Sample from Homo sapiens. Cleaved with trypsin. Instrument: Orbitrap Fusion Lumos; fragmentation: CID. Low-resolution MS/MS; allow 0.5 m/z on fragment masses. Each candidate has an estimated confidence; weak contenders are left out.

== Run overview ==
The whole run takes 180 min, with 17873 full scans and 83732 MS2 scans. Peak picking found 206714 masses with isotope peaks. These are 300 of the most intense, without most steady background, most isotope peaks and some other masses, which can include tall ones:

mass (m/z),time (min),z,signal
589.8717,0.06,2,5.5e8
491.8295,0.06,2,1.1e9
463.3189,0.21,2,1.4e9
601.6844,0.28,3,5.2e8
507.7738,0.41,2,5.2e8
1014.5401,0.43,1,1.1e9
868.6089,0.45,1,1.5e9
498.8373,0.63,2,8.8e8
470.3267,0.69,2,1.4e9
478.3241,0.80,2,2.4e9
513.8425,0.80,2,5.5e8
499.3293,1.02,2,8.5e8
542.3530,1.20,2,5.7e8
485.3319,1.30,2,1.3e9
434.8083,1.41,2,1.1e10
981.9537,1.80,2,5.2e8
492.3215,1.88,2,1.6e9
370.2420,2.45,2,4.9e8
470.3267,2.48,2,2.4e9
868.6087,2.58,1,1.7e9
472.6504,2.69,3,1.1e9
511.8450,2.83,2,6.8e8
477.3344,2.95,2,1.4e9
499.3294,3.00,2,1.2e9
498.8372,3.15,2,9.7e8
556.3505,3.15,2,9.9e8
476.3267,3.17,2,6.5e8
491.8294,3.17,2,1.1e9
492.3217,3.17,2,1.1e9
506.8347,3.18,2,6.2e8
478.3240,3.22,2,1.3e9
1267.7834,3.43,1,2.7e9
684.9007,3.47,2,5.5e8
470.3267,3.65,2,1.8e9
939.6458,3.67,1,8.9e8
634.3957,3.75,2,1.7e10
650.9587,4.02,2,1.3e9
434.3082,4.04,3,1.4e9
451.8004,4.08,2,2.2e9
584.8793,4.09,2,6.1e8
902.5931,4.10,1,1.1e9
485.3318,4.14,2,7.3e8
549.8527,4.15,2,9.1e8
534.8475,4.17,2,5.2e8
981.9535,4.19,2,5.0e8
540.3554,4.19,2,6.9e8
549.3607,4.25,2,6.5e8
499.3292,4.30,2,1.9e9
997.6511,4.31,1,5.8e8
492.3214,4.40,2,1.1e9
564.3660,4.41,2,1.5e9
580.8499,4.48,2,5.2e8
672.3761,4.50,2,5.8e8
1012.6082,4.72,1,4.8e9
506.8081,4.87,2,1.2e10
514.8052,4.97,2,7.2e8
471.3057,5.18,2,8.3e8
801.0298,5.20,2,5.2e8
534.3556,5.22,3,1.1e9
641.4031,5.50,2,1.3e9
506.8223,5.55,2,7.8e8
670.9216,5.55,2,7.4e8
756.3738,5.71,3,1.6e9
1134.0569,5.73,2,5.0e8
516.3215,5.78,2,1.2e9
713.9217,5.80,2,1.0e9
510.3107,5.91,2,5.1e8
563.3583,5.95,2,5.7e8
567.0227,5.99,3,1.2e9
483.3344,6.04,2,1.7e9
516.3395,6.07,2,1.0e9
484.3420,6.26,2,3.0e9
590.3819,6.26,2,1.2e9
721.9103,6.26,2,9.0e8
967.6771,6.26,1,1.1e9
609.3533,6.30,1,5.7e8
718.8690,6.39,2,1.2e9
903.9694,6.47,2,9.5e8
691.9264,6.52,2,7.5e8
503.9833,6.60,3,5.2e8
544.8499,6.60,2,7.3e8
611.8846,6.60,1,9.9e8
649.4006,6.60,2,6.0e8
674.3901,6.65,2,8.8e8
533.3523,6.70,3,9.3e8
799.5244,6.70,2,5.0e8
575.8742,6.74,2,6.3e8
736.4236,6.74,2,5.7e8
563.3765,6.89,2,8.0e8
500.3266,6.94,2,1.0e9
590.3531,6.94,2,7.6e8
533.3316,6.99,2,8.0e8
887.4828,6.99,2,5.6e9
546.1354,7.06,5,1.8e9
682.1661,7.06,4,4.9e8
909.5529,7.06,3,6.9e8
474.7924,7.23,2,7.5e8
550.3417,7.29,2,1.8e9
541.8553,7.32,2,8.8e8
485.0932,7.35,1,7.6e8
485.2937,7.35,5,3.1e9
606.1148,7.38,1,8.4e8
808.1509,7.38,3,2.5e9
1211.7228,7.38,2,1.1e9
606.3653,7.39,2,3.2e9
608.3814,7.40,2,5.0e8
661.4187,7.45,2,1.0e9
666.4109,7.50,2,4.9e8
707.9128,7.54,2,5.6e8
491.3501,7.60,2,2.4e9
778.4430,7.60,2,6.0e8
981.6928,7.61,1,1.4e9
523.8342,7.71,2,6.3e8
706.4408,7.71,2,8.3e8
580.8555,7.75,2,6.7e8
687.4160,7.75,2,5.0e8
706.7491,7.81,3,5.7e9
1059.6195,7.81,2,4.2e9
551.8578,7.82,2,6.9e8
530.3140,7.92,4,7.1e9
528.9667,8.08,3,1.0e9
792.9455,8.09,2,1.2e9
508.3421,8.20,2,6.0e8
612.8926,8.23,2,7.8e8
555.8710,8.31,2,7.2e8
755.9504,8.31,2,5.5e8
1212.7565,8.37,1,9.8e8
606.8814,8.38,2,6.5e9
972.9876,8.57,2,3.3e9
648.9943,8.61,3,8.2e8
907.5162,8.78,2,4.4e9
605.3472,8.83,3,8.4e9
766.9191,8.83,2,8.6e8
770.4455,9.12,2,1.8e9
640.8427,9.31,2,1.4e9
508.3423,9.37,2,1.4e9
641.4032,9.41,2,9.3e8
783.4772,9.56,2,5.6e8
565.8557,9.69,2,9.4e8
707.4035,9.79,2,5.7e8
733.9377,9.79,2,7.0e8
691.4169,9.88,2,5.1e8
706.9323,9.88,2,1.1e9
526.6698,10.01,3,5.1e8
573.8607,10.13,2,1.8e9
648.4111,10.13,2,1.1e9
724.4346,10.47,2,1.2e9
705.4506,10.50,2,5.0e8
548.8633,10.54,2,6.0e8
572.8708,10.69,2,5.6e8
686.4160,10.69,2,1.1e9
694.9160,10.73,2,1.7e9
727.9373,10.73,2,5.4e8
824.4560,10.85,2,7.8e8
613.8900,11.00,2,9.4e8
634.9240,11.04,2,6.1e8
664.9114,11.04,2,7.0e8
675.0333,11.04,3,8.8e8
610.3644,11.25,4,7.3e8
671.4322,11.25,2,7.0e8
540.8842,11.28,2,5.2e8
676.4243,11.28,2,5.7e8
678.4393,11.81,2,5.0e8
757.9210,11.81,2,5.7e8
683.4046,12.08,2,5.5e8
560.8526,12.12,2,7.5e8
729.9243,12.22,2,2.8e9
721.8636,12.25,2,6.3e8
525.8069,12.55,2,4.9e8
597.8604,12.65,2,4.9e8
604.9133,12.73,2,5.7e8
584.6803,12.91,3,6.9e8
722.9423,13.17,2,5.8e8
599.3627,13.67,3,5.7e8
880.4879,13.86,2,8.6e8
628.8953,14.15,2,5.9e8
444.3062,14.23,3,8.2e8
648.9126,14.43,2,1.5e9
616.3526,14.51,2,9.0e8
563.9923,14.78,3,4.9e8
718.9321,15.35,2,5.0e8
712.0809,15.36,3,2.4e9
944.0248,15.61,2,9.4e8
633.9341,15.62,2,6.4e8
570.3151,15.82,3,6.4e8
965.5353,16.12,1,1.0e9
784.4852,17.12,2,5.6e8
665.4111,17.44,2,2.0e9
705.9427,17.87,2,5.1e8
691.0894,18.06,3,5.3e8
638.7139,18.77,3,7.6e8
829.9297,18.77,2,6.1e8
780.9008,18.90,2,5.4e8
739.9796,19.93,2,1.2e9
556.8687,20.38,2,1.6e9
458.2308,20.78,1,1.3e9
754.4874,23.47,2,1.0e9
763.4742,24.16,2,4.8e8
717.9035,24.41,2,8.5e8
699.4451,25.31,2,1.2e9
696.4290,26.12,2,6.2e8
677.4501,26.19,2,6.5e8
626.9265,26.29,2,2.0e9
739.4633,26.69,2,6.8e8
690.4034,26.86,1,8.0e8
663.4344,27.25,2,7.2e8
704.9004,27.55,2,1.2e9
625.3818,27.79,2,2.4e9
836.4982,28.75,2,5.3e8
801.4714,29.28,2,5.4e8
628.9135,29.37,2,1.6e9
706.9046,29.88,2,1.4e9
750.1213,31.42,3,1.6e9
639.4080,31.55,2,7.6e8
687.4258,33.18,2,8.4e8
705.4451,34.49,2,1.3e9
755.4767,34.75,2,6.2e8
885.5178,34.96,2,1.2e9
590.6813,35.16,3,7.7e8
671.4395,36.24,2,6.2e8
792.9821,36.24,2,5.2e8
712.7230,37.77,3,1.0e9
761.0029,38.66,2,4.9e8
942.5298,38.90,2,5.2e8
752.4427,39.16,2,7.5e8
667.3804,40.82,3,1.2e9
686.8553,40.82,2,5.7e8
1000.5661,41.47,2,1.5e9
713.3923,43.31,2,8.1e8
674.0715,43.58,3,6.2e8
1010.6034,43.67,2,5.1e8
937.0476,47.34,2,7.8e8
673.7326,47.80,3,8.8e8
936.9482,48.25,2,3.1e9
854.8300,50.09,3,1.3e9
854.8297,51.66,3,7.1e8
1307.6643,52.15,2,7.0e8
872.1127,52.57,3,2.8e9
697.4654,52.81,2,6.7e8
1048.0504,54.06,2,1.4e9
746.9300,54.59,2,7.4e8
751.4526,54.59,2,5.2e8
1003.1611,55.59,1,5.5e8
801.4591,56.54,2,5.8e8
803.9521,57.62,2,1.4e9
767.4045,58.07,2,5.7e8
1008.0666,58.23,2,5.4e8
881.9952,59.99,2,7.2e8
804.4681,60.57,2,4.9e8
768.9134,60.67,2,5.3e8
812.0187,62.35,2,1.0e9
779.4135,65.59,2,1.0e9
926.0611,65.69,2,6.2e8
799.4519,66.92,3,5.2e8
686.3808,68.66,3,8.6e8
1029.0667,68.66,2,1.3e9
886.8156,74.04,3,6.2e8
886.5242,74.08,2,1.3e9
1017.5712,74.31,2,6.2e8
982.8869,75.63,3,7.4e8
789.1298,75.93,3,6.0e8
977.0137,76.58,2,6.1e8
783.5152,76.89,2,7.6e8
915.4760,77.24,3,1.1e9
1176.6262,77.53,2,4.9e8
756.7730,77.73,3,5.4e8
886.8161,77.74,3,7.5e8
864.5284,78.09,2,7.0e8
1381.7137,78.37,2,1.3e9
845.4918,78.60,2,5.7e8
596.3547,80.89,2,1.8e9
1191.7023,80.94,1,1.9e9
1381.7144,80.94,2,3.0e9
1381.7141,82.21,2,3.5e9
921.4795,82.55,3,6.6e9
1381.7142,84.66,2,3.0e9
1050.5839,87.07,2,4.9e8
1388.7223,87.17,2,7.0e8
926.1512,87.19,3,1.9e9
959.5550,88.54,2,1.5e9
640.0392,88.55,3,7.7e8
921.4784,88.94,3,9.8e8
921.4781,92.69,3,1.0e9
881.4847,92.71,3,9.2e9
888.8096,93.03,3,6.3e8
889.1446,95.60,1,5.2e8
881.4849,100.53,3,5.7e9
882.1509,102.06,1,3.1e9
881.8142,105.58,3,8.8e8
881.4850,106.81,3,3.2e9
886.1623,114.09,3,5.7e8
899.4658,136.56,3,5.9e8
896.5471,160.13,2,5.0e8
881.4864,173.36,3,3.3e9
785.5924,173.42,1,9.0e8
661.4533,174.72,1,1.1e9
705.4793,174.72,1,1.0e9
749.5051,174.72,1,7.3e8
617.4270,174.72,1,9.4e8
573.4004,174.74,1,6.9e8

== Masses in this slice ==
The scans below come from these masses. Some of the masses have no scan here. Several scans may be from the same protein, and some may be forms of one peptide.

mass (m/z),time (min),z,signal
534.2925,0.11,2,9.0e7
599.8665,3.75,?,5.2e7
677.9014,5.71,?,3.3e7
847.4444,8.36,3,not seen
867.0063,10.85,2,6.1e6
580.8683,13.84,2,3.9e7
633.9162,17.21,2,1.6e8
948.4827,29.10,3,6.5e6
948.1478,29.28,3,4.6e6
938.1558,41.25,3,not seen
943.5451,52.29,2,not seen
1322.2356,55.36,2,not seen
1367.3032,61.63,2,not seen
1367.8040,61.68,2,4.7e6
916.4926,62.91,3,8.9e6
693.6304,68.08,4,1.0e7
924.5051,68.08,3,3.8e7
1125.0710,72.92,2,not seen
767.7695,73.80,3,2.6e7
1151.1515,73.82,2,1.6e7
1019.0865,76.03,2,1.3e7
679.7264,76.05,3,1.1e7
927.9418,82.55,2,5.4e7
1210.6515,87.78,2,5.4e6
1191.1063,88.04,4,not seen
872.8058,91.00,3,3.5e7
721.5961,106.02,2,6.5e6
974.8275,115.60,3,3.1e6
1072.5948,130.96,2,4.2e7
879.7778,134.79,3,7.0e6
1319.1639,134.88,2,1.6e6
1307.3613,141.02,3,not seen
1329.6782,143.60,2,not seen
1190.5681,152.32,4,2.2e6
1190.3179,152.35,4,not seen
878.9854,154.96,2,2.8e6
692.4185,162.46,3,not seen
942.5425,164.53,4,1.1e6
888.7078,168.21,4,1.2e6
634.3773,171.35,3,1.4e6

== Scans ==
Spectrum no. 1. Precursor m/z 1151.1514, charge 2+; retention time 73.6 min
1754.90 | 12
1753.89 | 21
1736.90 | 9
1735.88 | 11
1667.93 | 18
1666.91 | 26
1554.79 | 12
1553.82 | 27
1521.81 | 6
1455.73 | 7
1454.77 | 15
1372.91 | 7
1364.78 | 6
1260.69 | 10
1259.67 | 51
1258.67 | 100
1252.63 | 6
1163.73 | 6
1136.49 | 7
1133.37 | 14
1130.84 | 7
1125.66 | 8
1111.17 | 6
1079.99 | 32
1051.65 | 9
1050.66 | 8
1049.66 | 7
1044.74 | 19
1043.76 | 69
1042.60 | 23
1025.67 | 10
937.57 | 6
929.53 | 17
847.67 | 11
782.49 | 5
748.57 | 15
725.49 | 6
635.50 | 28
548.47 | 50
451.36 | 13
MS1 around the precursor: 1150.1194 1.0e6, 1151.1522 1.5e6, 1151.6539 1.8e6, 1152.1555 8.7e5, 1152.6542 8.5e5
Call: [+304.2071]-YEQGFITDPVVLSPK[+304.2071], 0.99
Fragment ions: y1 at 451.36 | y2 at 548.47 | y3 at 635.50 | y4 at 748.57 | y5 at 847.67 | y7 at 1043.76 | y10 at 1372.91 | b3 at 725.49 | b4 at 782.49 | b5 at 929.53 | b6 at 1042.60 | b8 at 1258.67 | b10 at 1454.77 | b11 at 1553.82 | b12 at 1666.91 | b13 at 1753.89 | b7-H2O at 1125.66 | b13-H2O at 1735.88 | b6-NH3 or y7-H2O at 1025.67 | y7 isotope at 1044.74 | b10 isotope at 1455.73 | b11 isotope at 1554.79 | b12 isotope at 1667.93 | b13 isotope at 1754.90

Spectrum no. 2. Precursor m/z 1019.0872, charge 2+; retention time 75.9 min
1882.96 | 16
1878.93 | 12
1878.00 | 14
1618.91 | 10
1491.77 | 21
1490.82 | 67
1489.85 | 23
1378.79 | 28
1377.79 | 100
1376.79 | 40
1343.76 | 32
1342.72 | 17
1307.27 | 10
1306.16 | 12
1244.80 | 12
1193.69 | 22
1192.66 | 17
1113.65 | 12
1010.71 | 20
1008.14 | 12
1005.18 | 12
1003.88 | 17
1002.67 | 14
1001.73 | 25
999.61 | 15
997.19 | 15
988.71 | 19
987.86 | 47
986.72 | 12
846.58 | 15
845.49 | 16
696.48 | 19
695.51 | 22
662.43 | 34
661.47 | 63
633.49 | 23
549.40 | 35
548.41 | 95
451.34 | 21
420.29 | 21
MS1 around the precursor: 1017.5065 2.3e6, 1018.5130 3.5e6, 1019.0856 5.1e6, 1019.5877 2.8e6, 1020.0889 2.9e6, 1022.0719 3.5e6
Call: [+304.2071]-DQIPSPGLMVFPK[+304.2071], 0.99
Fragment ions: y1 at 451.34 | y3 at 695.51 | y8 at 1192.66 | y10 at 1376.79 | b1 at 420.29 | b3 at 661.47 | b5 at 845.49 | b7 at 999.61 | b10 at 1342.72 | a3 at 633.49 | y2 or b2 at 548.41 | b11 or y11 at 1489.85 | b3 isotope at 662.43

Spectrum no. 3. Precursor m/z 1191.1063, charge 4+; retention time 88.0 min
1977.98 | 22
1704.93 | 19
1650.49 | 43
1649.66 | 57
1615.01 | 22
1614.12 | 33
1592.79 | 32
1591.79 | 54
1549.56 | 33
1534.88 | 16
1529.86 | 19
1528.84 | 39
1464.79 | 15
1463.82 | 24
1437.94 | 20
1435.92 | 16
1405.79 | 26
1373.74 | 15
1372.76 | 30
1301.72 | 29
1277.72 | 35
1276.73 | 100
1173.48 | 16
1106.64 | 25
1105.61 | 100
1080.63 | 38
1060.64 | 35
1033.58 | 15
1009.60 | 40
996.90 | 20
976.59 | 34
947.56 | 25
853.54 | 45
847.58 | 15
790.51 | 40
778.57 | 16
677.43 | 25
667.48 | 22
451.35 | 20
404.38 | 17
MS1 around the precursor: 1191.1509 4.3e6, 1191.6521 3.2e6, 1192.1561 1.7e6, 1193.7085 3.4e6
Call: [+304.2071]-VDTGVILEEGELK[+304.2071]DDGEDSEMQVEAPSDSSVIAQQK[+304.2071] as its M+1 isotope, 0.70; alternatively [+304.2071]-VDTGVILEEGELK[+304.2071]DDGEDSEMQ[+0.9840]VEAPSDSSVIAQQK[+304.2071], 0.20
The 1 Da shift has two readings: isotope or deamidation.
Fragment ions, assuming the first: y1 at 451.35 | y4 at 778.57 | y11 at 1463.82 | y12 at 1534.88 | y25+++ at 1105.61 | b1 at 404.38 | b4 at 677.43 | b13++ at 996.90 | b21++ at 1435.92 | b23++ at 1549.56 | b24++ at 1614.12 | b25++ at 1649.66 | y7-NH3 at 1060.64 | y11 isotope at 1464.79

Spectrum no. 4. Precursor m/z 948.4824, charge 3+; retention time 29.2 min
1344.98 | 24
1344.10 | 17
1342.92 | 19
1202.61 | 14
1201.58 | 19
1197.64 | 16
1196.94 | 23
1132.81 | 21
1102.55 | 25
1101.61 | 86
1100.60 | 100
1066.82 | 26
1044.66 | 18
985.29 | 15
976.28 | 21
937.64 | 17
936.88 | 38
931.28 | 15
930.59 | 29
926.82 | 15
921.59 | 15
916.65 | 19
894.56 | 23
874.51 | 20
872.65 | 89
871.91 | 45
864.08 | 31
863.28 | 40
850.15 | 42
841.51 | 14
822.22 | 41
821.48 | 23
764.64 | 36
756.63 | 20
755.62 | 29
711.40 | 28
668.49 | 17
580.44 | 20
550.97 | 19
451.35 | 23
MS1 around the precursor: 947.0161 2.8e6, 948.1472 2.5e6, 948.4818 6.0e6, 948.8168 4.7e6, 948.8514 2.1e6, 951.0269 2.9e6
Call: [+304.2071]-LHISPSNMTNQNTPEYMEK[+304.2071] as its M+1 isotope, 0.80
Fragment ions: y1 at 451.35 | y2 at 580.44 | y3 at 711.40 | y4 at 874.51 | y6 at 1100.60 | y6++ at 550.97 | y7 at 1201.58 | y15++ at 1044.66 | b3 at 668.49 | b11++ at 764.64 | b13++ at 871.91 | b15++ at 985.29 | b16++ at 1066.82 | b18++ at 1196.94 | b6-H2O at 921.59 | b11-H2O++ or b4 at 755.62 | y6 isotope at 1101.61 | y7 isotope at 1202.61

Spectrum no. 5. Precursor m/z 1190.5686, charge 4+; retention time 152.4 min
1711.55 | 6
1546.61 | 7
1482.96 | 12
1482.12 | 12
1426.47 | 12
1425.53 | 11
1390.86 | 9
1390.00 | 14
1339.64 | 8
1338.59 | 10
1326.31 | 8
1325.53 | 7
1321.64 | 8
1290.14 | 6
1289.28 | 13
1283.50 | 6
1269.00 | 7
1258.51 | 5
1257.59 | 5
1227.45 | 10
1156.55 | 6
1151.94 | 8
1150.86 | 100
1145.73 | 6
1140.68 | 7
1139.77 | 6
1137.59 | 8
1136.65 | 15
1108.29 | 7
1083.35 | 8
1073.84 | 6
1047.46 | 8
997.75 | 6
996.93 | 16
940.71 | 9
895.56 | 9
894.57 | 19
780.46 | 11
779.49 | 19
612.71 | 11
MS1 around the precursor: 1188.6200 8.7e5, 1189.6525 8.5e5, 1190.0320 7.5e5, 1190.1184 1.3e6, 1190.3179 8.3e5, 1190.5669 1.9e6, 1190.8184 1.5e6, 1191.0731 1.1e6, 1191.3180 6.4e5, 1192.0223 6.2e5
Call: [+304.2071]-EK[+304.2071]DLEPWDAGELTANEELEALENDVSNGWDPNDMFR as its M+2 isotope, 0.45; alternatively [+304.2071]-EK[+304.2071]DLEPWDAGELTAN[+0.9840]EELEALENDVSNGWDPNDMFR as its M+1 isotope, 0.20; alternatively [+304.2071]-EK[+304.2071]DLEPWDAGELTANEELEALENDVSN[+0.9840]GWDPNDMFR as its M+1 isotope, 0.15
The 1 Da shift has two readings: isotope or deamidation.
Fragment ions, assuming the first: y6 at 779.49 | y7 at 894.57 | y11 at 1338.59 | b5++ at 612.71 | b12++ at 996.93 | b13++ at 1047.46 | b15++ at 1139.77 | b17++ at 1269.00 | b18++ at 1325.53 | b19++ at 1390.00 | b20++ at 1425.53 | b21++ at 1482.12 | b22++ at 1546.61 | y11-NH3 at 1321.64 | y6 isotope at 780.46 | y7 isotope at 895.56 | y11 isotope at 1339.64

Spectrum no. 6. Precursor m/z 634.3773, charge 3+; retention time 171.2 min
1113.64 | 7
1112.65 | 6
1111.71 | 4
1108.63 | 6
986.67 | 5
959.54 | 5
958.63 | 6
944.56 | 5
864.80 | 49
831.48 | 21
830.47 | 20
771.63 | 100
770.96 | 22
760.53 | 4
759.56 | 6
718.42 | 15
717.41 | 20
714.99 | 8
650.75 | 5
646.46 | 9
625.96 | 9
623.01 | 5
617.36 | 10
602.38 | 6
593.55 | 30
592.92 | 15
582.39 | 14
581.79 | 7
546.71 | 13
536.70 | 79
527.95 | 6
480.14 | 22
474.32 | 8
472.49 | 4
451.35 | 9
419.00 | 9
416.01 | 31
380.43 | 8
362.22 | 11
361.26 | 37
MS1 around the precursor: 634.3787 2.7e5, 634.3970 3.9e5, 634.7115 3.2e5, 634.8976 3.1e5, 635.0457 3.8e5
Call: [+304.2071]-VLELAQLLDQIWR, 0.99
Fragment ions: y2 at 361.26 | y3 at 474.32 | y4 at 602.38 | y5 at 717.41 | y6++ at 416.01 | y7++ at 472.49 | b3 at 646.46 | b4 at 759.56 | b4++ at 380.43 | b6 at 958.63 | b6++ at 480.14 | b8++ at 592.92 | b11++ at 770.96 | b7++ or y8++ at 536.70 | y6 or b5 at 830.47 | y2 isotope at 362.22

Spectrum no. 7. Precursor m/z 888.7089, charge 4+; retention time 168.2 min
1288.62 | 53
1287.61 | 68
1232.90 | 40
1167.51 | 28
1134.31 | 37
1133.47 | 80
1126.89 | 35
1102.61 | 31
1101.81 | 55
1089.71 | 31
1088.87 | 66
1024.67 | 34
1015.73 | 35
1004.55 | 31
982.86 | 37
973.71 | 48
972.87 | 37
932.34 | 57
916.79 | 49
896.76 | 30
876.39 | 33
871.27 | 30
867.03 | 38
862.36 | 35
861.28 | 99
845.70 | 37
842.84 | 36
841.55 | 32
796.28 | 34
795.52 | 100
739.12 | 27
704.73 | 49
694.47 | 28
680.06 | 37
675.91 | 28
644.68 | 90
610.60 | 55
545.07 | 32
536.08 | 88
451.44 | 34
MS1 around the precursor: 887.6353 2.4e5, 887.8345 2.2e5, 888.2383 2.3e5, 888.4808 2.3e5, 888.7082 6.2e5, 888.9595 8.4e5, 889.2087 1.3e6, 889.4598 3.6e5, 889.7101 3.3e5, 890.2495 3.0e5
Call: [+304.2071]-ALALGASTVMMGSLLAATTEAPGEYFFSDGIR, 0.90
Fragment ions: y6 at 694.47 | y7 at 841.55 | y8 at 1004.55 | y9 at 1133.47 | y11 at 1287.61 | y17++ at 916.79 | y18++ at 972.87 | y21++ at 1101.81 | y22++ at 1167.51 | y23++ at 1232.90 | b11++ at 675.91 | b16++ at 896.76 | b17++ at 932.34 | b18++ at 982.86 | b13-H2O++ at 739.12 | b9 or b20-H2O++ at 1088.87 | y9 isotope at 1134.31 | y11 isotope at 1288.62

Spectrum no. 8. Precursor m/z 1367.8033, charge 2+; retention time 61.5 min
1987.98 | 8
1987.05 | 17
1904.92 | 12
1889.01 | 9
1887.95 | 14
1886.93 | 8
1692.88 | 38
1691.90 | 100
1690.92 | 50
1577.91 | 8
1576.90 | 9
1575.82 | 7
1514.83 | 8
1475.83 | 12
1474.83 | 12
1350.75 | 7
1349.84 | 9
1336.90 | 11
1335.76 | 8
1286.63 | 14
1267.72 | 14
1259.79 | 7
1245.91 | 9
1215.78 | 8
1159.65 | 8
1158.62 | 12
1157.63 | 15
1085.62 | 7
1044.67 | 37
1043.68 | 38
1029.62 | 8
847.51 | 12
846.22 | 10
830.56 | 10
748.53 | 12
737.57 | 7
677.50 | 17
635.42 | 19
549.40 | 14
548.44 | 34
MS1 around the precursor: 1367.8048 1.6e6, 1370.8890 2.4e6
Call: [+304.2071]-K[+304.2071]YEQGFITDPVVLSPK[+304.2071] as its M+1 isotope, 0.98
Fragment ions: y2 at 548.44 | y3 at 635.42 | y4 at 748.53 | y5 at 847.51 | y7 at 1043.68 | y9 at 1259.79 | y12 at 1576.90 | b1 at 737.57 | b3 at 1029.62 | b4 at 1157.63 | b7 at 1474.83 | b8 at 1575.82 | b9 at 1690.92 | b9++ at 846.22 | b11 at 1886.93 | y5-NH3 at 830.56 | y2 isotope at 549.40 | b7 isotope at 1475.83 | y12 isotope at 1577.91

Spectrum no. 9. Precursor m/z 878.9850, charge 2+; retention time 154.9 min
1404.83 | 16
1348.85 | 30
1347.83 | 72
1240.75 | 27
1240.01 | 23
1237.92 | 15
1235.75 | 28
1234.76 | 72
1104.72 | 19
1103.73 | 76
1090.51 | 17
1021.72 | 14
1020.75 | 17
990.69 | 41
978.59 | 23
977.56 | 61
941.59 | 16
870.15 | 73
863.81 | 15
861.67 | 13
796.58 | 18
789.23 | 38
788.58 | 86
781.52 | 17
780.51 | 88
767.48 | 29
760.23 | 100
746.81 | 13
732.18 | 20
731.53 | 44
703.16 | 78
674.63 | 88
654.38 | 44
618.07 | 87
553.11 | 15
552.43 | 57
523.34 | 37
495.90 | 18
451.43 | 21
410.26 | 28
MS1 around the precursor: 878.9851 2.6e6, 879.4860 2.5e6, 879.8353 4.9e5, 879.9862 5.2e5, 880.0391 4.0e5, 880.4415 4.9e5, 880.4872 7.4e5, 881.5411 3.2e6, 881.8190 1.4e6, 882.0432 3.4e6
Call: [+304.2071]-TFNLPLLMLGGGGY, 0.99
Fragment ions: y5 at 410.26 | y6 at 523.34 | y7 at 654.38 | y8 at 767.48 | y10 at 977.56 | y11 at 1090.51 | b4 at 780.51 | b6 at 990.69 | b7 at 1103.73 | b8 at 1234.76 | b9 at 1347.83 | b10 at 1404.83 | parent-H2O++ at 870.15 | b4 isotope at 781.52 | y10 isotope at 978.59 | b7 isotope at 1104.72 | b8 isotope at 1235.75 | b9 isotope at 1348.85

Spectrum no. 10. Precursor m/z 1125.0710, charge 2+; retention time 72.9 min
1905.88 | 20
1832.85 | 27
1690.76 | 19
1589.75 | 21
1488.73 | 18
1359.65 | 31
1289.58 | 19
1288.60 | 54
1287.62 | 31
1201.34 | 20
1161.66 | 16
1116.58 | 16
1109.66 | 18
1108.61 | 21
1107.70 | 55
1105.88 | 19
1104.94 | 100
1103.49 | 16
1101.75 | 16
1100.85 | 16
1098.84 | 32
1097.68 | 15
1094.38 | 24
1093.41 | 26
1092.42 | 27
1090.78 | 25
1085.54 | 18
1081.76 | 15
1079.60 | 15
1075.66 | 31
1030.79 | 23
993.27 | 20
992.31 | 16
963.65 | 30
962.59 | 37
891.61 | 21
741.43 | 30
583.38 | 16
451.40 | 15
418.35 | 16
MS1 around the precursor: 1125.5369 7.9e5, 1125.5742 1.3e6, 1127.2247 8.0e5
Call: [+304.2071]-LAATTEAPGEYFFSDGIR, 0.60
Fragment ions: y11 at 1287.62 | b1 at 418.35 | b6 at 891.61 | b7 at 962.59

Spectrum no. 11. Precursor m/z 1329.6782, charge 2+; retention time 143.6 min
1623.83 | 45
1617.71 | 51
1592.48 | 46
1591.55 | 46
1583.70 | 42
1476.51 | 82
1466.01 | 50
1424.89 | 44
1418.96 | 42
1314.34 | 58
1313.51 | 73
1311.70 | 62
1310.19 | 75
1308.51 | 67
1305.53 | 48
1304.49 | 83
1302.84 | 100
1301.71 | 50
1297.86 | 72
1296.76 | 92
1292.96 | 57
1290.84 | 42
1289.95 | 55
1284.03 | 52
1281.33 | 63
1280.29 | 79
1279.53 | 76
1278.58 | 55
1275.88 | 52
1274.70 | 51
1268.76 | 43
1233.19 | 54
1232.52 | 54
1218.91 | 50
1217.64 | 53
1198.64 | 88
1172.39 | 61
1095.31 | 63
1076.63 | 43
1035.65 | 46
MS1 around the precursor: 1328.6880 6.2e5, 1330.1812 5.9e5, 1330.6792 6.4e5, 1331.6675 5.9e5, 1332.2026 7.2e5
Call: [+304.2071]-NPYLQDFLSAEGVLSSDGVWR as its M+1 isotope, 0.55; alternatively [+304.2071]-GMSRLGEEVNGEATESQQK[+304.2071], 0.05
The evidence is split between these peptides.
Fragment ions, assuming the first: y12 at 1275.88 | b6 at 1035.65

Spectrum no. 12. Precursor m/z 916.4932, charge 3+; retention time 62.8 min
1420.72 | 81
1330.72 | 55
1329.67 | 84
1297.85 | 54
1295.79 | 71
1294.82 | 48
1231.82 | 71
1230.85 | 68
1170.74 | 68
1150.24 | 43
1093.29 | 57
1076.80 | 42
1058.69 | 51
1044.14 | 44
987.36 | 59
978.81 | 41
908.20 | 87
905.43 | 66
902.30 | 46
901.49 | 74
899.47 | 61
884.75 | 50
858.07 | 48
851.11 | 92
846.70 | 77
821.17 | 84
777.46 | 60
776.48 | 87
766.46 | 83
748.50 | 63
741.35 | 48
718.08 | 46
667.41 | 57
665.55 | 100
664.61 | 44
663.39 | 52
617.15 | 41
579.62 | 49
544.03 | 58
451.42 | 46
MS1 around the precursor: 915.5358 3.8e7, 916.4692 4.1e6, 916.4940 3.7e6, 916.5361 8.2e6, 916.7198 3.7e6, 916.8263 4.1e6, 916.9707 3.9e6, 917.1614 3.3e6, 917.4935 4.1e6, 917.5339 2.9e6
Call: [+304.2071]-NEDIPNVAVYPHNGMIDLK[+304.2071], 0.90
Fragment ions: y1 at 451.42 | y8 at 1231.82 | b3 at 663.39 | b4 at 776.48 | b13++ at 884.75 | b15++ at 978.81

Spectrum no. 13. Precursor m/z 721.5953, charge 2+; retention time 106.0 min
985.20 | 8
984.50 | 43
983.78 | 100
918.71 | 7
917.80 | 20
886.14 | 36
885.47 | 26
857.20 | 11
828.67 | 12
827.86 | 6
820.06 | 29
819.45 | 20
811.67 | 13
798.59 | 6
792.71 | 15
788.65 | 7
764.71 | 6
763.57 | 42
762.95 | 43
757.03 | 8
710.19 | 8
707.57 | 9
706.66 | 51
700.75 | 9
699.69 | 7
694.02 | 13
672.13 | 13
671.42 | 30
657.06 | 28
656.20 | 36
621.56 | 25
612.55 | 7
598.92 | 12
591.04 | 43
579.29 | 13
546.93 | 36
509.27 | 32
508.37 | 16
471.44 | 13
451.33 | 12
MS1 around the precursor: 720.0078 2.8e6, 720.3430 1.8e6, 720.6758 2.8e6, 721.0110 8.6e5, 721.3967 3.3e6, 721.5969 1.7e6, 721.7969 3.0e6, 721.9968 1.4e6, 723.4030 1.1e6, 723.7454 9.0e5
Call: not identified

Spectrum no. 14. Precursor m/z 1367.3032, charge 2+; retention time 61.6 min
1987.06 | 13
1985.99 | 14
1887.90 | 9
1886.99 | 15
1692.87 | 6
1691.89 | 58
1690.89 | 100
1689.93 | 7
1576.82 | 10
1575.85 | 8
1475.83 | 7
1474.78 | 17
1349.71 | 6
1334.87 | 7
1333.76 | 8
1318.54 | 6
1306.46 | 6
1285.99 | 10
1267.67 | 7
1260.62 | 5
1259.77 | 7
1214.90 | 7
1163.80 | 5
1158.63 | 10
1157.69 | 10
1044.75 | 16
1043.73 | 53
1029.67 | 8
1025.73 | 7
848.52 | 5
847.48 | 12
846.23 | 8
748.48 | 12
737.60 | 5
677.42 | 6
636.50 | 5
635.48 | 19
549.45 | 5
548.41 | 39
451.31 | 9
Compared with scan 1, the neutral mass is about 432.30 Da heavier. Shared peaks include scan 1's y1, y2, y3, y4, y5 and y7. Moved by the same mass: that scan's b3 to 1157.69 (b4 here), b4 to 1214.90 (b5 here), b6 to 1474.78 (b7 here), b8 to 1690.89 (b9 here), b10 to 1886.99 (b11 here).
Call: [+304.2071]-K[+304.2071]YEQGFITDPVVLSPK[+304.2071], 0.99
Fragment ions: y1 at 451.31 | y2 at 548.41 | y3 at 635.48 | y4 at 748.48 | y5 at 847.48 | y7 at 1043.73 | y8 at 1158.63 | y9 at 1259.77 | y12 at 1576.82 | b1 at 737.60 | b3 at 1029.67 | b4 at 1157.69 | b5 at 1214.90 | b7 at 1474.78 | b8 at 1575.85 | b9 at 1690.89 | b9++ at 846.23 | b11 at 1886.99 | b12 at 1985.99 | y7-H2O at 1025.73 | a6 at 1333.76 | y2 isotope at 549.45 | y3 isotope at 636.50 | y5 isotope at 848.52 | y7 isotope at 1044.75 | y9 isotope at 1260.62 | b7 isotope at 1475.83 | b9 isotope at 1691.89 | b11 isotope at 1887.90 | b12 isotope at 1987.06

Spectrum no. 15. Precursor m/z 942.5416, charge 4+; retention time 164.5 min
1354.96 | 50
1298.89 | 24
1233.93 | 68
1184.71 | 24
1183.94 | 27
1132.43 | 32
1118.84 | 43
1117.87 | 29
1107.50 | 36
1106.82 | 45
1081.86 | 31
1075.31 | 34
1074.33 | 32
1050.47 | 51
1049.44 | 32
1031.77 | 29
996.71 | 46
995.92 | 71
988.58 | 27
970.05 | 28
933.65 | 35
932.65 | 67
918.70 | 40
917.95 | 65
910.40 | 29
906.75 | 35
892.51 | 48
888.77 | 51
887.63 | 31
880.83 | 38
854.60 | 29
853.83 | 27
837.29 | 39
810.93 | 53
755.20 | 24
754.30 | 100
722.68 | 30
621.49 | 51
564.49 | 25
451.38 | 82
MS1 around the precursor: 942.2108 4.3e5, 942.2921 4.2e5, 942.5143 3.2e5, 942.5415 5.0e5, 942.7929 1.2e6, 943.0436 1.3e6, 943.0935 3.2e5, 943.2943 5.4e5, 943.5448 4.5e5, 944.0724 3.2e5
Call: [+304.2071]-NAQVAVTQYQVLSSTLSSALVELQPITGIK[+304.2071], 0.90
Fragment ions: y1 at 451.38 | y2 at 564.49 | y3 at 621.49 | y4 at 722.68 | y6 at 932.65 | y13++ at 837.29 | y14++ at 880.83 | b6 at 887.63 | b7 at 988.58 | b20++ at 1183.94 | y6 isotope at 933.65

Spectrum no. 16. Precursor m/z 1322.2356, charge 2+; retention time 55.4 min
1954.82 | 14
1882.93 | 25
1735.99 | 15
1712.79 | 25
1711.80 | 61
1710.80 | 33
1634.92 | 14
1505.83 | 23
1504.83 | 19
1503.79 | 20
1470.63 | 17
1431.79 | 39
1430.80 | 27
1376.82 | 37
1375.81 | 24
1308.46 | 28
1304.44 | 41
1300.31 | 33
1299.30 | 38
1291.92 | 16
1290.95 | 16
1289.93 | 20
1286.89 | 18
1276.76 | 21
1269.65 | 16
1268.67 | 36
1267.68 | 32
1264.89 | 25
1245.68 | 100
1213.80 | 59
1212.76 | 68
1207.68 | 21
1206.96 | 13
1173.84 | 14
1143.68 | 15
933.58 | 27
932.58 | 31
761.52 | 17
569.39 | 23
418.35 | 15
Call: [+304.2071]-LTIEFTEEYPN[+0.9840]K[+304.2071]PPTVR, 0.45; alternatively [+304.2071]-LTIEFTEEYPNK[+304.2071]PPTVR as its M+1 isotope, 0.40
The 1 Da shift has two readings: isotope or deamidation.
Fragment ions, assuming the first: y5 at 569.39 | y9 at 1376.82 | y10 at 1505.83 | y11 at 1634.92 | y12 at 1735.99 | y13 at 1882.93 | b1 at 418.35 | b4 at 761.52 | b8 at 1267.68 | b9 at 1430.80

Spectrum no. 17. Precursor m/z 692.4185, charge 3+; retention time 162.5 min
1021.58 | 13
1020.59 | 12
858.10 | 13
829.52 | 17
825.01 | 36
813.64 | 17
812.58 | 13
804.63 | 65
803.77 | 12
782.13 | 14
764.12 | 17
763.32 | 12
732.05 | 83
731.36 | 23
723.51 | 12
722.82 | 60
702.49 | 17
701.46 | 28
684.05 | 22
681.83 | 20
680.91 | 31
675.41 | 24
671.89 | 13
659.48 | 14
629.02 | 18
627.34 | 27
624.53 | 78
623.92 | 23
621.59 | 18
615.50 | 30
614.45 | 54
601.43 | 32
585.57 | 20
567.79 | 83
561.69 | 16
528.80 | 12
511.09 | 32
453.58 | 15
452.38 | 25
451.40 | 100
Call: [+304.2071]-LNLFLDLLQSYK[+304.2071], 0.99
Fragment ions: y1 at 451.40 | y2 at 614.45 | y3 at 701.46 | y6++ at 528.80 | b6 at 1020.59 | b6++ at 511.09 | b7++ at 567.79 | b8++ at 623.92 | b10++ at 731.36 | b10-H2O++ at 722.82 | y4 or y11++ at 829.52 | y1 isotope at 452.38

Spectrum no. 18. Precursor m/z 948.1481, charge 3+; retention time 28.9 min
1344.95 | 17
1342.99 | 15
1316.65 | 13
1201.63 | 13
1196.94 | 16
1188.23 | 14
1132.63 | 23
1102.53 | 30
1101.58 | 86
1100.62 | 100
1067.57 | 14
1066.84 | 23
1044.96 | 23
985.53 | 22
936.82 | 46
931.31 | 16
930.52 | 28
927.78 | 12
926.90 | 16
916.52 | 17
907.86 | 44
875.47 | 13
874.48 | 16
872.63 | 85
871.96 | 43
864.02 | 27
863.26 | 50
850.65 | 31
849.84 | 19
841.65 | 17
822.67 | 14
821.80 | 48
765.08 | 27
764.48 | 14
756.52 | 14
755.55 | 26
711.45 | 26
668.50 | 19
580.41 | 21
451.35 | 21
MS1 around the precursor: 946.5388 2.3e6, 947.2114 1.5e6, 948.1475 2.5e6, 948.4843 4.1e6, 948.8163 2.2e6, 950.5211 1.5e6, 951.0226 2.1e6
Call: [+304.2071]-LHISPSNMTNQNTPEYMEK[+304.2071], 0.99
Fragment ions: y1 at 451.35 | y2 at 580.41 | y3 at 711.45 | y4 at 874.48 | y6 at 1100.62 | y7 at 1201.63 | y15++ at 1044.96 | b3 at 668.50 | b4 at 755.55 | b11++ at 764.48 | b12++ at 821.80 | b13++ at 871.96 | b16++ at 1066.84 | b18++ at 1196.94 | b13-H2O++ at 863.26 | b4 isotope at 756.52 | y6 isotope at 1101.58

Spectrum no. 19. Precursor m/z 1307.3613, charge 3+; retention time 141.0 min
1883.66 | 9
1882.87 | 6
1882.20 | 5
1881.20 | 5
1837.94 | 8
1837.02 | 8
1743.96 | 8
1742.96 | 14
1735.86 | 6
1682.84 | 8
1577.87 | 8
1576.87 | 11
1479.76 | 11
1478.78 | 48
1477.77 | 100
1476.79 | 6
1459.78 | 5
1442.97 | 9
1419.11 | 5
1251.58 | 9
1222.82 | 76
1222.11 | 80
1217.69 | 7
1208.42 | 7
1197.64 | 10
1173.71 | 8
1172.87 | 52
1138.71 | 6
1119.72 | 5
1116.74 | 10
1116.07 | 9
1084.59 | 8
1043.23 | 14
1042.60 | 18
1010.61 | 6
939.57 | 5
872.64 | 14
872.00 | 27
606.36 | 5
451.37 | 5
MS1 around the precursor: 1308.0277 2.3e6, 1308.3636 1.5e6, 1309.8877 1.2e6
Call: [+304.2071]-WDEYGEIIK[+304.2071]PEDFLVPELQATEEEK[+304.2071], 0.99
Fragment ions: y1 at 451.37 | y5 at 939.57 | y6 at 1010.61 | y7 at 1138.71 | y8 at 1251.58 | y10 at 1477.77 | y11 at 1576.87 | y13 at 1837.02 | y19++ at 1419.11 | b2 at 606.36 | b6 at 1084.59 | b7 at 1197.64 | b9 at 1742.96 | b9++ at 872.00 | b12++ at 1042.60 | b13++ at 1116.07 | b14++ at 1172.87 | b15++ at 1222.11 | b24++ at 1735.86 | y10-H2O at 1459.78 | y10 isotope at 1478.78 | y11 isotope at 1577.87 | b9 isotope at 1743.96 | y13 isotope at 1837.94

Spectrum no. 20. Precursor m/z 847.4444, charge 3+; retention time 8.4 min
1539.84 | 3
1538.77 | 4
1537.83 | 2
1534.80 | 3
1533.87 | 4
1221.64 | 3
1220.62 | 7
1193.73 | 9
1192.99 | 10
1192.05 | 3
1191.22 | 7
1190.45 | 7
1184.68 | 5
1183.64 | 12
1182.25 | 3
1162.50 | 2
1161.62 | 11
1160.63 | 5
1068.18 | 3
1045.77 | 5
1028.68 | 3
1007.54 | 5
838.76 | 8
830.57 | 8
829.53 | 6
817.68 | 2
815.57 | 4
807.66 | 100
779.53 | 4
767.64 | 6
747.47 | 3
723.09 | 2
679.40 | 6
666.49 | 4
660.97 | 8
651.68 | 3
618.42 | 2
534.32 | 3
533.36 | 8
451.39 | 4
Call: [+304.2071]-TSSAQVEGGVHSLH[+15.9949]SYEK[+304.2071], 0.70
Fragment ions: y1 at 451.39 | y4 at 830.57 | y7 at 1183.64 | y8++ at 660.97 | y11 at 1533.87 | y11++ at 767.64 | y17++ at 1068.18 | b5 at 779.53 | b7 at 1007.54 | b10 at 1220.62 | b11++ at 679.40 | b12++ at 723.09 | b17++ at 1045.77 | y7 isotope at 1184.68 | b10 isotope at 1221.64 | y11 isotope at 1534.80

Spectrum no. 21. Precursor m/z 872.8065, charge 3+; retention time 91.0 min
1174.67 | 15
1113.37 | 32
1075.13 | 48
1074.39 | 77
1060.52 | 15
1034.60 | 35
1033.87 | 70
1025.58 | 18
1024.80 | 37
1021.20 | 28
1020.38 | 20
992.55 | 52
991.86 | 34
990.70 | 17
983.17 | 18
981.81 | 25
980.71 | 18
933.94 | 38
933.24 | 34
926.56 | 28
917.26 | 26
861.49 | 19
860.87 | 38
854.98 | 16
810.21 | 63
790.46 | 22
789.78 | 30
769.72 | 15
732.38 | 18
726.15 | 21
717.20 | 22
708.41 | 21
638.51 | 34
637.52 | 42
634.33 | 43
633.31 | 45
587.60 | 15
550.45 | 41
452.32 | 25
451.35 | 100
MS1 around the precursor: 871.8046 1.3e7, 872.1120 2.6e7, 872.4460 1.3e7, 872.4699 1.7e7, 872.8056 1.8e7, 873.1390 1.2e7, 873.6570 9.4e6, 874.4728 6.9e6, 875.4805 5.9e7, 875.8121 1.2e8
Call: [+304.2071]-EEEEFN[+0.9840]TGPLSVLTQSVK[+304.2071], 0.30; alternatively [+304.2071]-EEEEFNTGPLSVLTQ[+0.9840]SVK[+304.2071], 0.15; alternatively [+304.2071]-EEEEFNTGPLSVLTQSVK[+304.2071] as its M+1 isotope, 0.05
Fragment ions, assuming the first: y1 at 451.35 | y2 at 550.45 | y3 at 637.52 | y11++ at 717.20 | b11++ at 769.72 | b14++ at 926.56 | b15++ at 990.70 | b16++ at 1033.87 | b15-H2O++ at 981.81 | y1 isotope at 452.32

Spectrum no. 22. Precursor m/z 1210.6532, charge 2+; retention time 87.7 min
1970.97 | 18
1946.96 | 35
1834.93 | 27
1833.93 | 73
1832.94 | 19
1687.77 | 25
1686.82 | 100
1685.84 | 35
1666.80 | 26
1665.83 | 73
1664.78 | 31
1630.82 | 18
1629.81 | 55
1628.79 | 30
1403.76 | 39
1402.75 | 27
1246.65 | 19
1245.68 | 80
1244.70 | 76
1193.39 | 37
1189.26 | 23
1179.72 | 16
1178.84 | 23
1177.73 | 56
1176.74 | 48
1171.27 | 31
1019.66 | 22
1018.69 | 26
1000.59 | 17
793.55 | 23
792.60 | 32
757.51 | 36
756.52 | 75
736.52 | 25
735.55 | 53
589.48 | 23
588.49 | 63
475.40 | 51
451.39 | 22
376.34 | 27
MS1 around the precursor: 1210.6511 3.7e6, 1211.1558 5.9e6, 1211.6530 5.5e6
Call: [+304.2071]-AVIFGPEGTPFEDGTFK[+304.2071], 0.99
Fragment ions: y1 at 451.39 | y4 at 756.52 | y6 at 1000.59 | y8 at 1244.70 | y10 at 1402.75 | y12 at 1628.79 | y13 at 1685.84 | y14 at 1832.94 | b1 at 376.34 | b2 at 475.40 | b3 at 588.49 | b4 at 735.55 | b5 at 792.60 | b7 at 1018.69 | b9 at 1176.74 | b13 at 1664.78 | b3 isotope at 589.48 | b4 isotope at 736.52 | y4 isotope at 757.51

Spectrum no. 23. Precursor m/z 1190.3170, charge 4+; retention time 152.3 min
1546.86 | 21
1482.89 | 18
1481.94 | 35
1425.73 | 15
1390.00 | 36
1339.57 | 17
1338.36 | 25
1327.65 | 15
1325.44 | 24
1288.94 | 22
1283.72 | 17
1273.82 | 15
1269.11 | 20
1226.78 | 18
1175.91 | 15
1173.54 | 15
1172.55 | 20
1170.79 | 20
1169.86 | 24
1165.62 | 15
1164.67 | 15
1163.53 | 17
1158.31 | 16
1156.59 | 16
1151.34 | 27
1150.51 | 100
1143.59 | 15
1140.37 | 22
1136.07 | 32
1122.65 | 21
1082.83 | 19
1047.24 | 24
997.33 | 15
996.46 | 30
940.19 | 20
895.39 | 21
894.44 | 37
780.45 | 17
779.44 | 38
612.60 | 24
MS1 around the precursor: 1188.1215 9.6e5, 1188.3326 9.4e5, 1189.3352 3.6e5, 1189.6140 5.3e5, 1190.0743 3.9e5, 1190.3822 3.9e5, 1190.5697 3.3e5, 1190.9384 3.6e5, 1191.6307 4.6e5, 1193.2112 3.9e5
Call: [+304.2071]-EK[+304.2071]DLEPWDAGELTAN[+0.9840]EELEALENDVSNGWDPNDMFR, 0.35; alternatively [+304.2071]-EK[+304.2071]DLEPWDAGELTANEELEALENDVSNGWDPNDMFR as its M+1 isotope, 0.30; alternatively [+304.2071]-EK[+304.2071]DLEPWDAGELTANEELEALENDVSN[+0.9840]GWDPNDMFR, 0.15
Fragment ions, assuming the first: y6 at 779.44 | y7 at 894.44 | y11 at 1338.36 | y20++ at 1175.91 | b5++ at 612.60 | b11++ at 940.19 | b12++ at 996.46 | b13++ at 1047.24 | b14++ at 1082.83 | b15++ at 1140.37 | b17++ at 1269.11 | b19++ at 1390.00 | b20++ at 1425.73 | b21++ at 1481.94 | b22++ at 1546.86 | y6 isotope at 780.45 | y7 isotope at 895.39

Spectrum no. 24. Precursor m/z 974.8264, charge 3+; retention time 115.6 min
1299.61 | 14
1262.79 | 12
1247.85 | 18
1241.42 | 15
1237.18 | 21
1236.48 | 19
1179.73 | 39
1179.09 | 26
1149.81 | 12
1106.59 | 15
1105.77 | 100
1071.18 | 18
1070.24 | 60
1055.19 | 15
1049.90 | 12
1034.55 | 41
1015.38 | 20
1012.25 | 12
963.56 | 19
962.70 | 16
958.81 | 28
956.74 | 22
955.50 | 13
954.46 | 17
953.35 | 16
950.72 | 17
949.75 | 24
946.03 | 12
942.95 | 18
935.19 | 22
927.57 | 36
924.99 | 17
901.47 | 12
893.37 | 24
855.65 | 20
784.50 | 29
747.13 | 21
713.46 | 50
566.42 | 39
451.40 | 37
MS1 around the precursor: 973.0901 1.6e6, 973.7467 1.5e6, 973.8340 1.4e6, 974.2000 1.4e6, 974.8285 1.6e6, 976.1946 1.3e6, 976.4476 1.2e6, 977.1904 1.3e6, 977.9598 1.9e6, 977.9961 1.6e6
Call: [+304.2071]-HNTEDFTLFTLDDVDAAFDK[+304.2071], 0.99
Fragment ions: y1 at 451.40 | y2 at 566.42 | y3 at 713.46 | y4 at 784.50 | y5 at 855.65 | y9 at 1299.61 | y19++ at 1241.42 | b5 at 901.47 | b8 at 1262.79 | b13++ at 927.57 | b15++ at 1034.55 | b16++ at 1070.24 | b17++ at 1105.77 | b18++ at 1179.09 | b10-H2O++ at 747.13

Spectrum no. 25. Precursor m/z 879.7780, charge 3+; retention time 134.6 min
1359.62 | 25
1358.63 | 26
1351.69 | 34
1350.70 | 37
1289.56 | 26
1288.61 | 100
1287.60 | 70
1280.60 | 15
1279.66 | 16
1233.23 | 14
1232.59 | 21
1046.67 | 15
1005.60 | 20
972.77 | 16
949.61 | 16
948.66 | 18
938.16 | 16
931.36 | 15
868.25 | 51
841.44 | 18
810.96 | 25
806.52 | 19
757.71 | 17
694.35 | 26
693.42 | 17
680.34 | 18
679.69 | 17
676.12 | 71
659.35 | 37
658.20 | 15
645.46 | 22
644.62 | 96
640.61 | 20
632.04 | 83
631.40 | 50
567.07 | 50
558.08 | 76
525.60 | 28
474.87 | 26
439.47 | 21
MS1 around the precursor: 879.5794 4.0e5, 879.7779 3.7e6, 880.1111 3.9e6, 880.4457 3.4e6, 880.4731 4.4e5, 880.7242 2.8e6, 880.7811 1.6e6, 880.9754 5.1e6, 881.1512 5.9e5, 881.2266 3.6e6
Relative to scan 7, the neutral mass is about 914.49 Da lighter. Recurring here: that scan's y6, y7 and y11. Moved by the same mass, divided by the ion's charge: that scan's b16++ to 439.47 (b6++ here), b17++ to 474.87 (b7++ here), y21++ to 644.62 (y11++ here).
Call: [+304.2071]-MGSLLAATTEAPGEYFFSDGIR, 0.90
Fragment ions: y6 at 694.35 | y7 at 841.44 | y11 at 1287.60 | y11++ at 644.62 | y12 at 1358.63 | y12++ at 679.69 | b4 at 693.42 | b5 at 806.52 | b6++ at 439.47 | b7 at 948.66 | b7++ at 474.87 | b10 at 1279.66 | b11 at 1350.70 | b11++ at 676.12 | b21++ at 1232.59 | b16++ or y18++ at 972.77 | b10 isotope at 1280.60 | b11 isotope at 1351.69 | y12 isotope at 1359.62

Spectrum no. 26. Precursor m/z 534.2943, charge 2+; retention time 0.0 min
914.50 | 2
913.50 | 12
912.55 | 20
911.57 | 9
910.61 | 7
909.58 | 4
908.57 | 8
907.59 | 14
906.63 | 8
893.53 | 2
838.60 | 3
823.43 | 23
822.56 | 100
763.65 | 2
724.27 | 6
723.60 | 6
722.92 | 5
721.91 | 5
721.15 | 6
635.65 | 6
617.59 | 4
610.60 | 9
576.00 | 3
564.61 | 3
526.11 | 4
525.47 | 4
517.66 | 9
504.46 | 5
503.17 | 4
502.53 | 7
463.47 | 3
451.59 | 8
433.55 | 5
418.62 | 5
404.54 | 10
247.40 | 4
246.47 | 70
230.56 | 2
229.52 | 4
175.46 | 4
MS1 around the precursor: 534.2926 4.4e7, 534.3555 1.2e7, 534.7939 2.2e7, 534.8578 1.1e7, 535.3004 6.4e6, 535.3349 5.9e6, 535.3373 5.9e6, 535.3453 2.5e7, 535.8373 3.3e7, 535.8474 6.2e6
Call: no confident match

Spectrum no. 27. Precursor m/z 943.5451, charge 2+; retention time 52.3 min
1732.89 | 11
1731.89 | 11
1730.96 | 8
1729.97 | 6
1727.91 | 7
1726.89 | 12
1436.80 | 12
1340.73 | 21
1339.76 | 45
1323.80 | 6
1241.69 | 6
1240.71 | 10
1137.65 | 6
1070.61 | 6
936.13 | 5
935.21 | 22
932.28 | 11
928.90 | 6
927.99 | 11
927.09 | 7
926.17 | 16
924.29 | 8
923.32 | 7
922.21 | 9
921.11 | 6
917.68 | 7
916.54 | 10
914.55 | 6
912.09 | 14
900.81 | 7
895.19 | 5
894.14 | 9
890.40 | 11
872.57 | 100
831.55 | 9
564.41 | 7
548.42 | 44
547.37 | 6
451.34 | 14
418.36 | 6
Call: [+304.2071]-LEAFGQGESVLK[+304.2071], 0.90
Fragment ions: y1 at 451.34 | y2 at 564.41 | y10 at 1339.76 | b1 at 418.36 | y10 isotope at 1340.73

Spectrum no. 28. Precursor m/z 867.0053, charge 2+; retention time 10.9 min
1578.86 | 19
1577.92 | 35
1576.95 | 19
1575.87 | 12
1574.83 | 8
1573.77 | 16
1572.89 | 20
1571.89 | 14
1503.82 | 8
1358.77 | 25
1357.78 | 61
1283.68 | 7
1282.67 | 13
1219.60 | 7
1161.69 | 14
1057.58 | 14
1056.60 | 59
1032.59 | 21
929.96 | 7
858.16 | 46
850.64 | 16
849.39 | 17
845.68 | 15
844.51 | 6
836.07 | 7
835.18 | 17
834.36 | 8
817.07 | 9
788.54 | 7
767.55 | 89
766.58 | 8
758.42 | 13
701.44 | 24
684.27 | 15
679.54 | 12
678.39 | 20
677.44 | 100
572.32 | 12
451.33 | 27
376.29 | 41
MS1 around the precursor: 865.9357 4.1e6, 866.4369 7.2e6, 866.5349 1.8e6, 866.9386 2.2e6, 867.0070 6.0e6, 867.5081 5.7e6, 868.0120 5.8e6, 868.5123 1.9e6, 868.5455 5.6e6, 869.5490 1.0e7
Call: [+304.2071]-APVEGIGQPEK[+304.2071], 0.99
Fragment ions: y1 at 451.33 | y3 at 677.44 | y7 at 1032.59 | y8 at 1161.69 | y10 at 1357.78 | b1 at 376.29 | b3 at 572.32 | b4 at 701.44 | b5 at 758.42 | b8 at 1056.60 | b10 at 1282.67 | y4-NH3 at 788.54 | y5-H2O at 844.51 | parent-H2O++ at 858.16 | y3 isotope at 678.39 | b8 isotope at 1057.58 | b10 isotope at 1283.68 | y10 isotope at 1358.77

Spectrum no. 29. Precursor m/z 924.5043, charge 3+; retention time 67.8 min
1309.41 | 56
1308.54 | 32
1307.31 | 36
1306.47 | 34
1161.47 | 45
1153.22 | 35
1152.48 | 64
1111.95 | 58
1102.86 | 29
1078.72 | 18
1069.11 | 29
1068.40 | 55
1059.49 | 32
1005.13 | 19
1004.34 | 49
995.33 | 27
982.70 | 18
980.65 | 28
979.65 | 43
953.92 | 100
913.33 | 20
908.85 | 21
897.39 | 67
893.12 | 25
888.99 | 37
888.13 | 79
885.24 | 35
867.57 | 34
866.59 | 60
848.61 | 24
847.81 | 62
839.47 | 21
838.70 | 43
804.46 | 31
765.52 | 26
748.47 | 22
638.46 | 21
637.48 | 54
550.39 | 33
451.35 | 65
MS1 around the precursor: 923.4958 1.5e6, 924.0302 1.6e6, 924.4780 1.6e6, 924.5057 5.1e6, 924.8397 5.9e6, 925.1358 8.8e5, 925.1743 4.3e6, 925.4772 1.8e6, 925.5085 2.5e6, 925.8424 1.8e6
Call: [+304.2071]-REEEEFNTGPLSVLTQSVK[+304.2071], 0.90
Fragment ions: y1 at 451.35 | y2 at 550.39 | y3 at 637.48 | y4 at 765.52 | y5 at 866.59 | y6 at 979.65 | y7 at 1078.72 | b12++ at 847.81 | b15++ at 1004.34 | b16++ at 1068.40 | b17++ at 1111.95 | b18++ at 1161.47 | y4-NH3 at 748.47 | b13-H2O++ at 888.13 | b15-H2O++ at 995.33 | b17-H2O++ at 1102.86 | y3 isotope at 638.46 | y5 isotope at 867.57 | y6 isotope at 980.65

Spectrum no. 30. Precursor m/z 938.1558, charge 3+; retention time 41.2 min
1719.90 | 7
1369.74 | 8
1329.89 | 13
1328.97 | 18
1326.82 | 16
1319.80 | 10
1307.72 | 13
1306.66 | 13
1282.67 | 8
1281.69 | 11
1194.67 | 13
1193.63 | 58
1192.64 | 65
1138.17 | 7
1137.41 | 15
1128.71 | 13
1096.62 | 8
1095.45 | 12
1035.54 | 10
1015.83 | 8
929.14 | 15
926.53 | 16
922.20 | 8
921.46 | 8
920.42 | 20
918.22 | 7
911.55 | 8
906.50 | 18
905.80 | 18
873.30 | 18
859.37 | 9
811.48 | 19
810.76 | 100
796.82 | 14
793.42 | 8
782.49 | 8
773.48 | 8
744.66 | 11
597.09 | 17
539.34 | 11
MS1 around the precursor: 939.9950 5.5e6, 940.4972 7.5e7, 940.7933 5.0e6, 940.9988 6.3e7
Call: [+304.2071]-GSISSGLEFVSHN[+0.9840]PPSEAATPPVAR, 0.65; alternatively [+304.2071]-GSISSGLEFVSHNPPSEAATPPVAR as its M+1 isotope, 0.05
The 1 Da shift has two readings: isotope or deamidation.
Fragment ions, assuming the first: y5 at 539.34 | y8 at 782.49 | y9 at 911.55 | y11 at 1095.45 | y12 at 1192.64 | y12++ at 597.09 | b6 at 793.42 | b7 at 906.50 | b8 at 1035.54 | b10 at 1281.69 | b13++ at 810.76 | b14++ at 859.37 | b17++ at 1015.83 | b20++ at 1137.41 | b24++ at 1319.80 | b12-H2O++ at 744.66 | b20-H2O++ at 1128.71 | y11 isotope at 1096.62 | y12 isotope at 1193.63 | b10 isotope at 1282.67

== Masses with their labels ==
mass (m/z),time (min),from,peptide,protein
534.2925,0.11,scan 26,unlabelled,-
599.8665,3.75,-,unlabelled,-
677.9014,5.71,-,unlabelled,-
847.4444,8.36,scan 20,[+304.2071]-TSSAQVEGGVHSLH[+15.9949]SYEK[+304.2071] (uncertain),"IMPDH2, if the peptide is right"
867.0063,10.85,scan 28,[+304.2071]-APVEGIGQPEK[+304.2071],SPRYD4
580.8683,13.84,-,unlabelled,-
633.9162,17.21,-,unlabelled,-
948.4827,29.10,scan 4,[+304.2071]-LHISPSNMTNQNTPEYMEK[+304.2071] as its M+1 isotope (uncertain),"HDAC2, if the peptide is right"
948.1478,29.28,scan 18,[+304.2071]-LHISPSNMTNQNTPEYMEK[+304.2071],HDAC2
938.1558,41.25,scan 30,[+304.2071]-GSISSGLEFVSHN[+0.9840]PPSEAATPPVAR (uncertain),"ATXN2, if the peptide is right"
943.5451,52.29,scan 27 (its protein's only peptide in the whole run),[+304.2071]-LEAFGQGESVLK[+304.2071],MSTO1 (rests on one peptide)
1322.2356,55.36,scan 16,[+304.2071]-LTIEFTEEYPN[+0.9840]K[+304.2071]PPTVR (uncertain),UBE2A
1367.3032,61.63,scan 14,[+304.2071]-K[+304.2071]YEQGFITDPVVLSPK[+304.2071],IMPDH2
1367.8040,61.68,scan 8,[+304.2071]-K[+304.2071]YEQGFITDPVVLSPK[+304.2071] as its M+1 isotope,IMPDH2
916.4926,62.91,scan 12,[+304.2071]-NEDIPNVAVYPHNGMIDLK[+304.2071],ATP1B3
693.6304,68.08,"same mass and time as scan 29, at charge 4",[+304.2071]-REEEEFNTGPLSVLTQSVK[+304.2071],SNRPD2
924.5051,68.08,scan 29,[+304.2071]-REEEEFNTGPLSVLTQSVK[+304.2071],SNRPD2
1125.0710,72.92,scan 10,[+304.2071]-LAATTEAPGEYFFSDGIR (uncertain),"IMPDH2, if the peptide is right"
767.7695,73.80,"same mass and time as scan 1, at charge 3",[+304.2071]-YEQGFITDPVVLSPK[+304.2071],IMPDH2
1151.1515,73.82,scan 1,[+304.2071]-YEQGFITDPVVLSPK[+304.2071],IMPDH2
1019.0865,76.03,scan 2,[+304.2071]-DQIPSPGLMVFPK[+304.2071],ATP1B3
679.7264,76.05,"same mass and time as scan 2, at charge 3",[+304.2071]-DQIPSPGLMVFPK[+304.2071],ATP1B3
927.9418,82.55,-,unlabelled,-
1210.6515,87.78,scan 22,[+304.2071]-AVIFGPEGTPFEDGTFK[+304.2071],UBE2A (or a close relative)
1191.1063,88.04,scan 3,[+304.2071]-VDTGVILEEGELK[+304.2071]DDGEDSEMQVEAPSDSSVIAQQK[+304.2071] as its M+1 isotope (uncertain),CPSF2
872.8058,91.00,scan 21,[+304.2071]-EEEEFN[+0.9840]TGPLSVLTQSVK[+304.2071] (only a guess),"SNRPD2, if the peptide is right"
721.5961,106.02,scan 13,unlabelled,-
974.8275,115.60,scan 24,[+304.2071]-HNTEDFTLFTLDDVDAAFDK[+304.2071],CPSF2
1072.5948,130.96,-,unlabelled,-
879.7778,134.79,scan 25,[+304.2071]-MGSLLAATTEAPGEYFFSDGIR,IMPDH2
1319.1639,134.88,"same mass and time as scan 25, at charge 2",[+304.2071]-MGSLLAATTEAPGEYFFSDGIR,IMPDH2
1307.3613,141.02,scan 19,[+304.2071]-WDEYGEIIK[+304.2071]PEDFLVPELQATEEEK[+304.2071],CPSF2
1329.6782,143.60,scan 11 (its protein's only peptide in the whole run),[+304.2071]-NPYLQDFLSAEGVLSSDGVWR as its M+1 isotope (uncertain),"MSTO1, if the peptide is right (rests on one peptide)"
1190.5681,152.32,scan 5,[+304.2071]-EK[+304.2071]DLEPWDAGELTANEELEALENDVSNGWDPNDMFR as its M+2 isotope (uncertain),ATXN2
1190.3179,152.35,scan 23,[+304.2071]-EK[+304.2071]DLEPWDAGELTAN[+0.9840]EELEALENDVSNGWDPNDMFR (only a guess),"ATXN2, if the peptide is right"
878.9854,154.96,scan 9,[+304.2071]-TFNLPLLMLGGGGY,HDAC2
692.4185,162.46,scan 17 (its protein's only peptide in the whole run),[+304.2071]-LNLFLDLLQSYK[+304.2071],SNX8 (rests on one peptide)
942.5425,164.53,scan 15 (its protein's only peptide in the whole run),[+304.2071]-NAQVAVTQYQVLSSTLSSALVELQPITGIK[+304.2071],RPUSD4 (rests on one peptide)
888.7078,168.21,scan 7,[+304.2071]-ALALGASTVMMGSLLAATTEAPGEYFFSDGIR,IMPDH2
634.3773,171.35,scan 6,[+304.2071]-VLELAQLLDQIWR,CPSF2

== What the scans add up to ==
- Scans 1, 7, 8, 14 and 25: 4 peptides of Inosine-5'-monophosphate dehydrogenase 2 (IMPDH2, P12268). These scans cover residues 109-124 and 376-407 of its 514 residues. Scans 10 and 20 may belong here too.
- Scans 2 and 12: 2 peptides of Sodium/potassium-transporting ATPase subunit beta-3 (ATP1B3, P54709). These scans cover residues 74-86 and 195-213 of its 279 residues.
- Scans 3, 6, 19 and 24: 4 peptides of Cleavage and polyadenylation specificity factor subunit 2 (CPSF2, Q9P2I0). These scans cover residues 106-125, 243-255, 473-497 and 642-677 of its 782 residues.
- Scans 9 and 18: 2 peptides of Histone deacetylase 2 (HDAC2, Q92769). These scans cover residues 291-304 and 344-362 of its 488 residues. Scan 4 may belong here too.
- Scans 16 and 22: 2 peptides of Ubiquitin-conjugating enzyme E2 A (UBE2A, P49459). These scans cover residues 38-71 of its 152 residues. 1 of the peptides could also come from a close relative.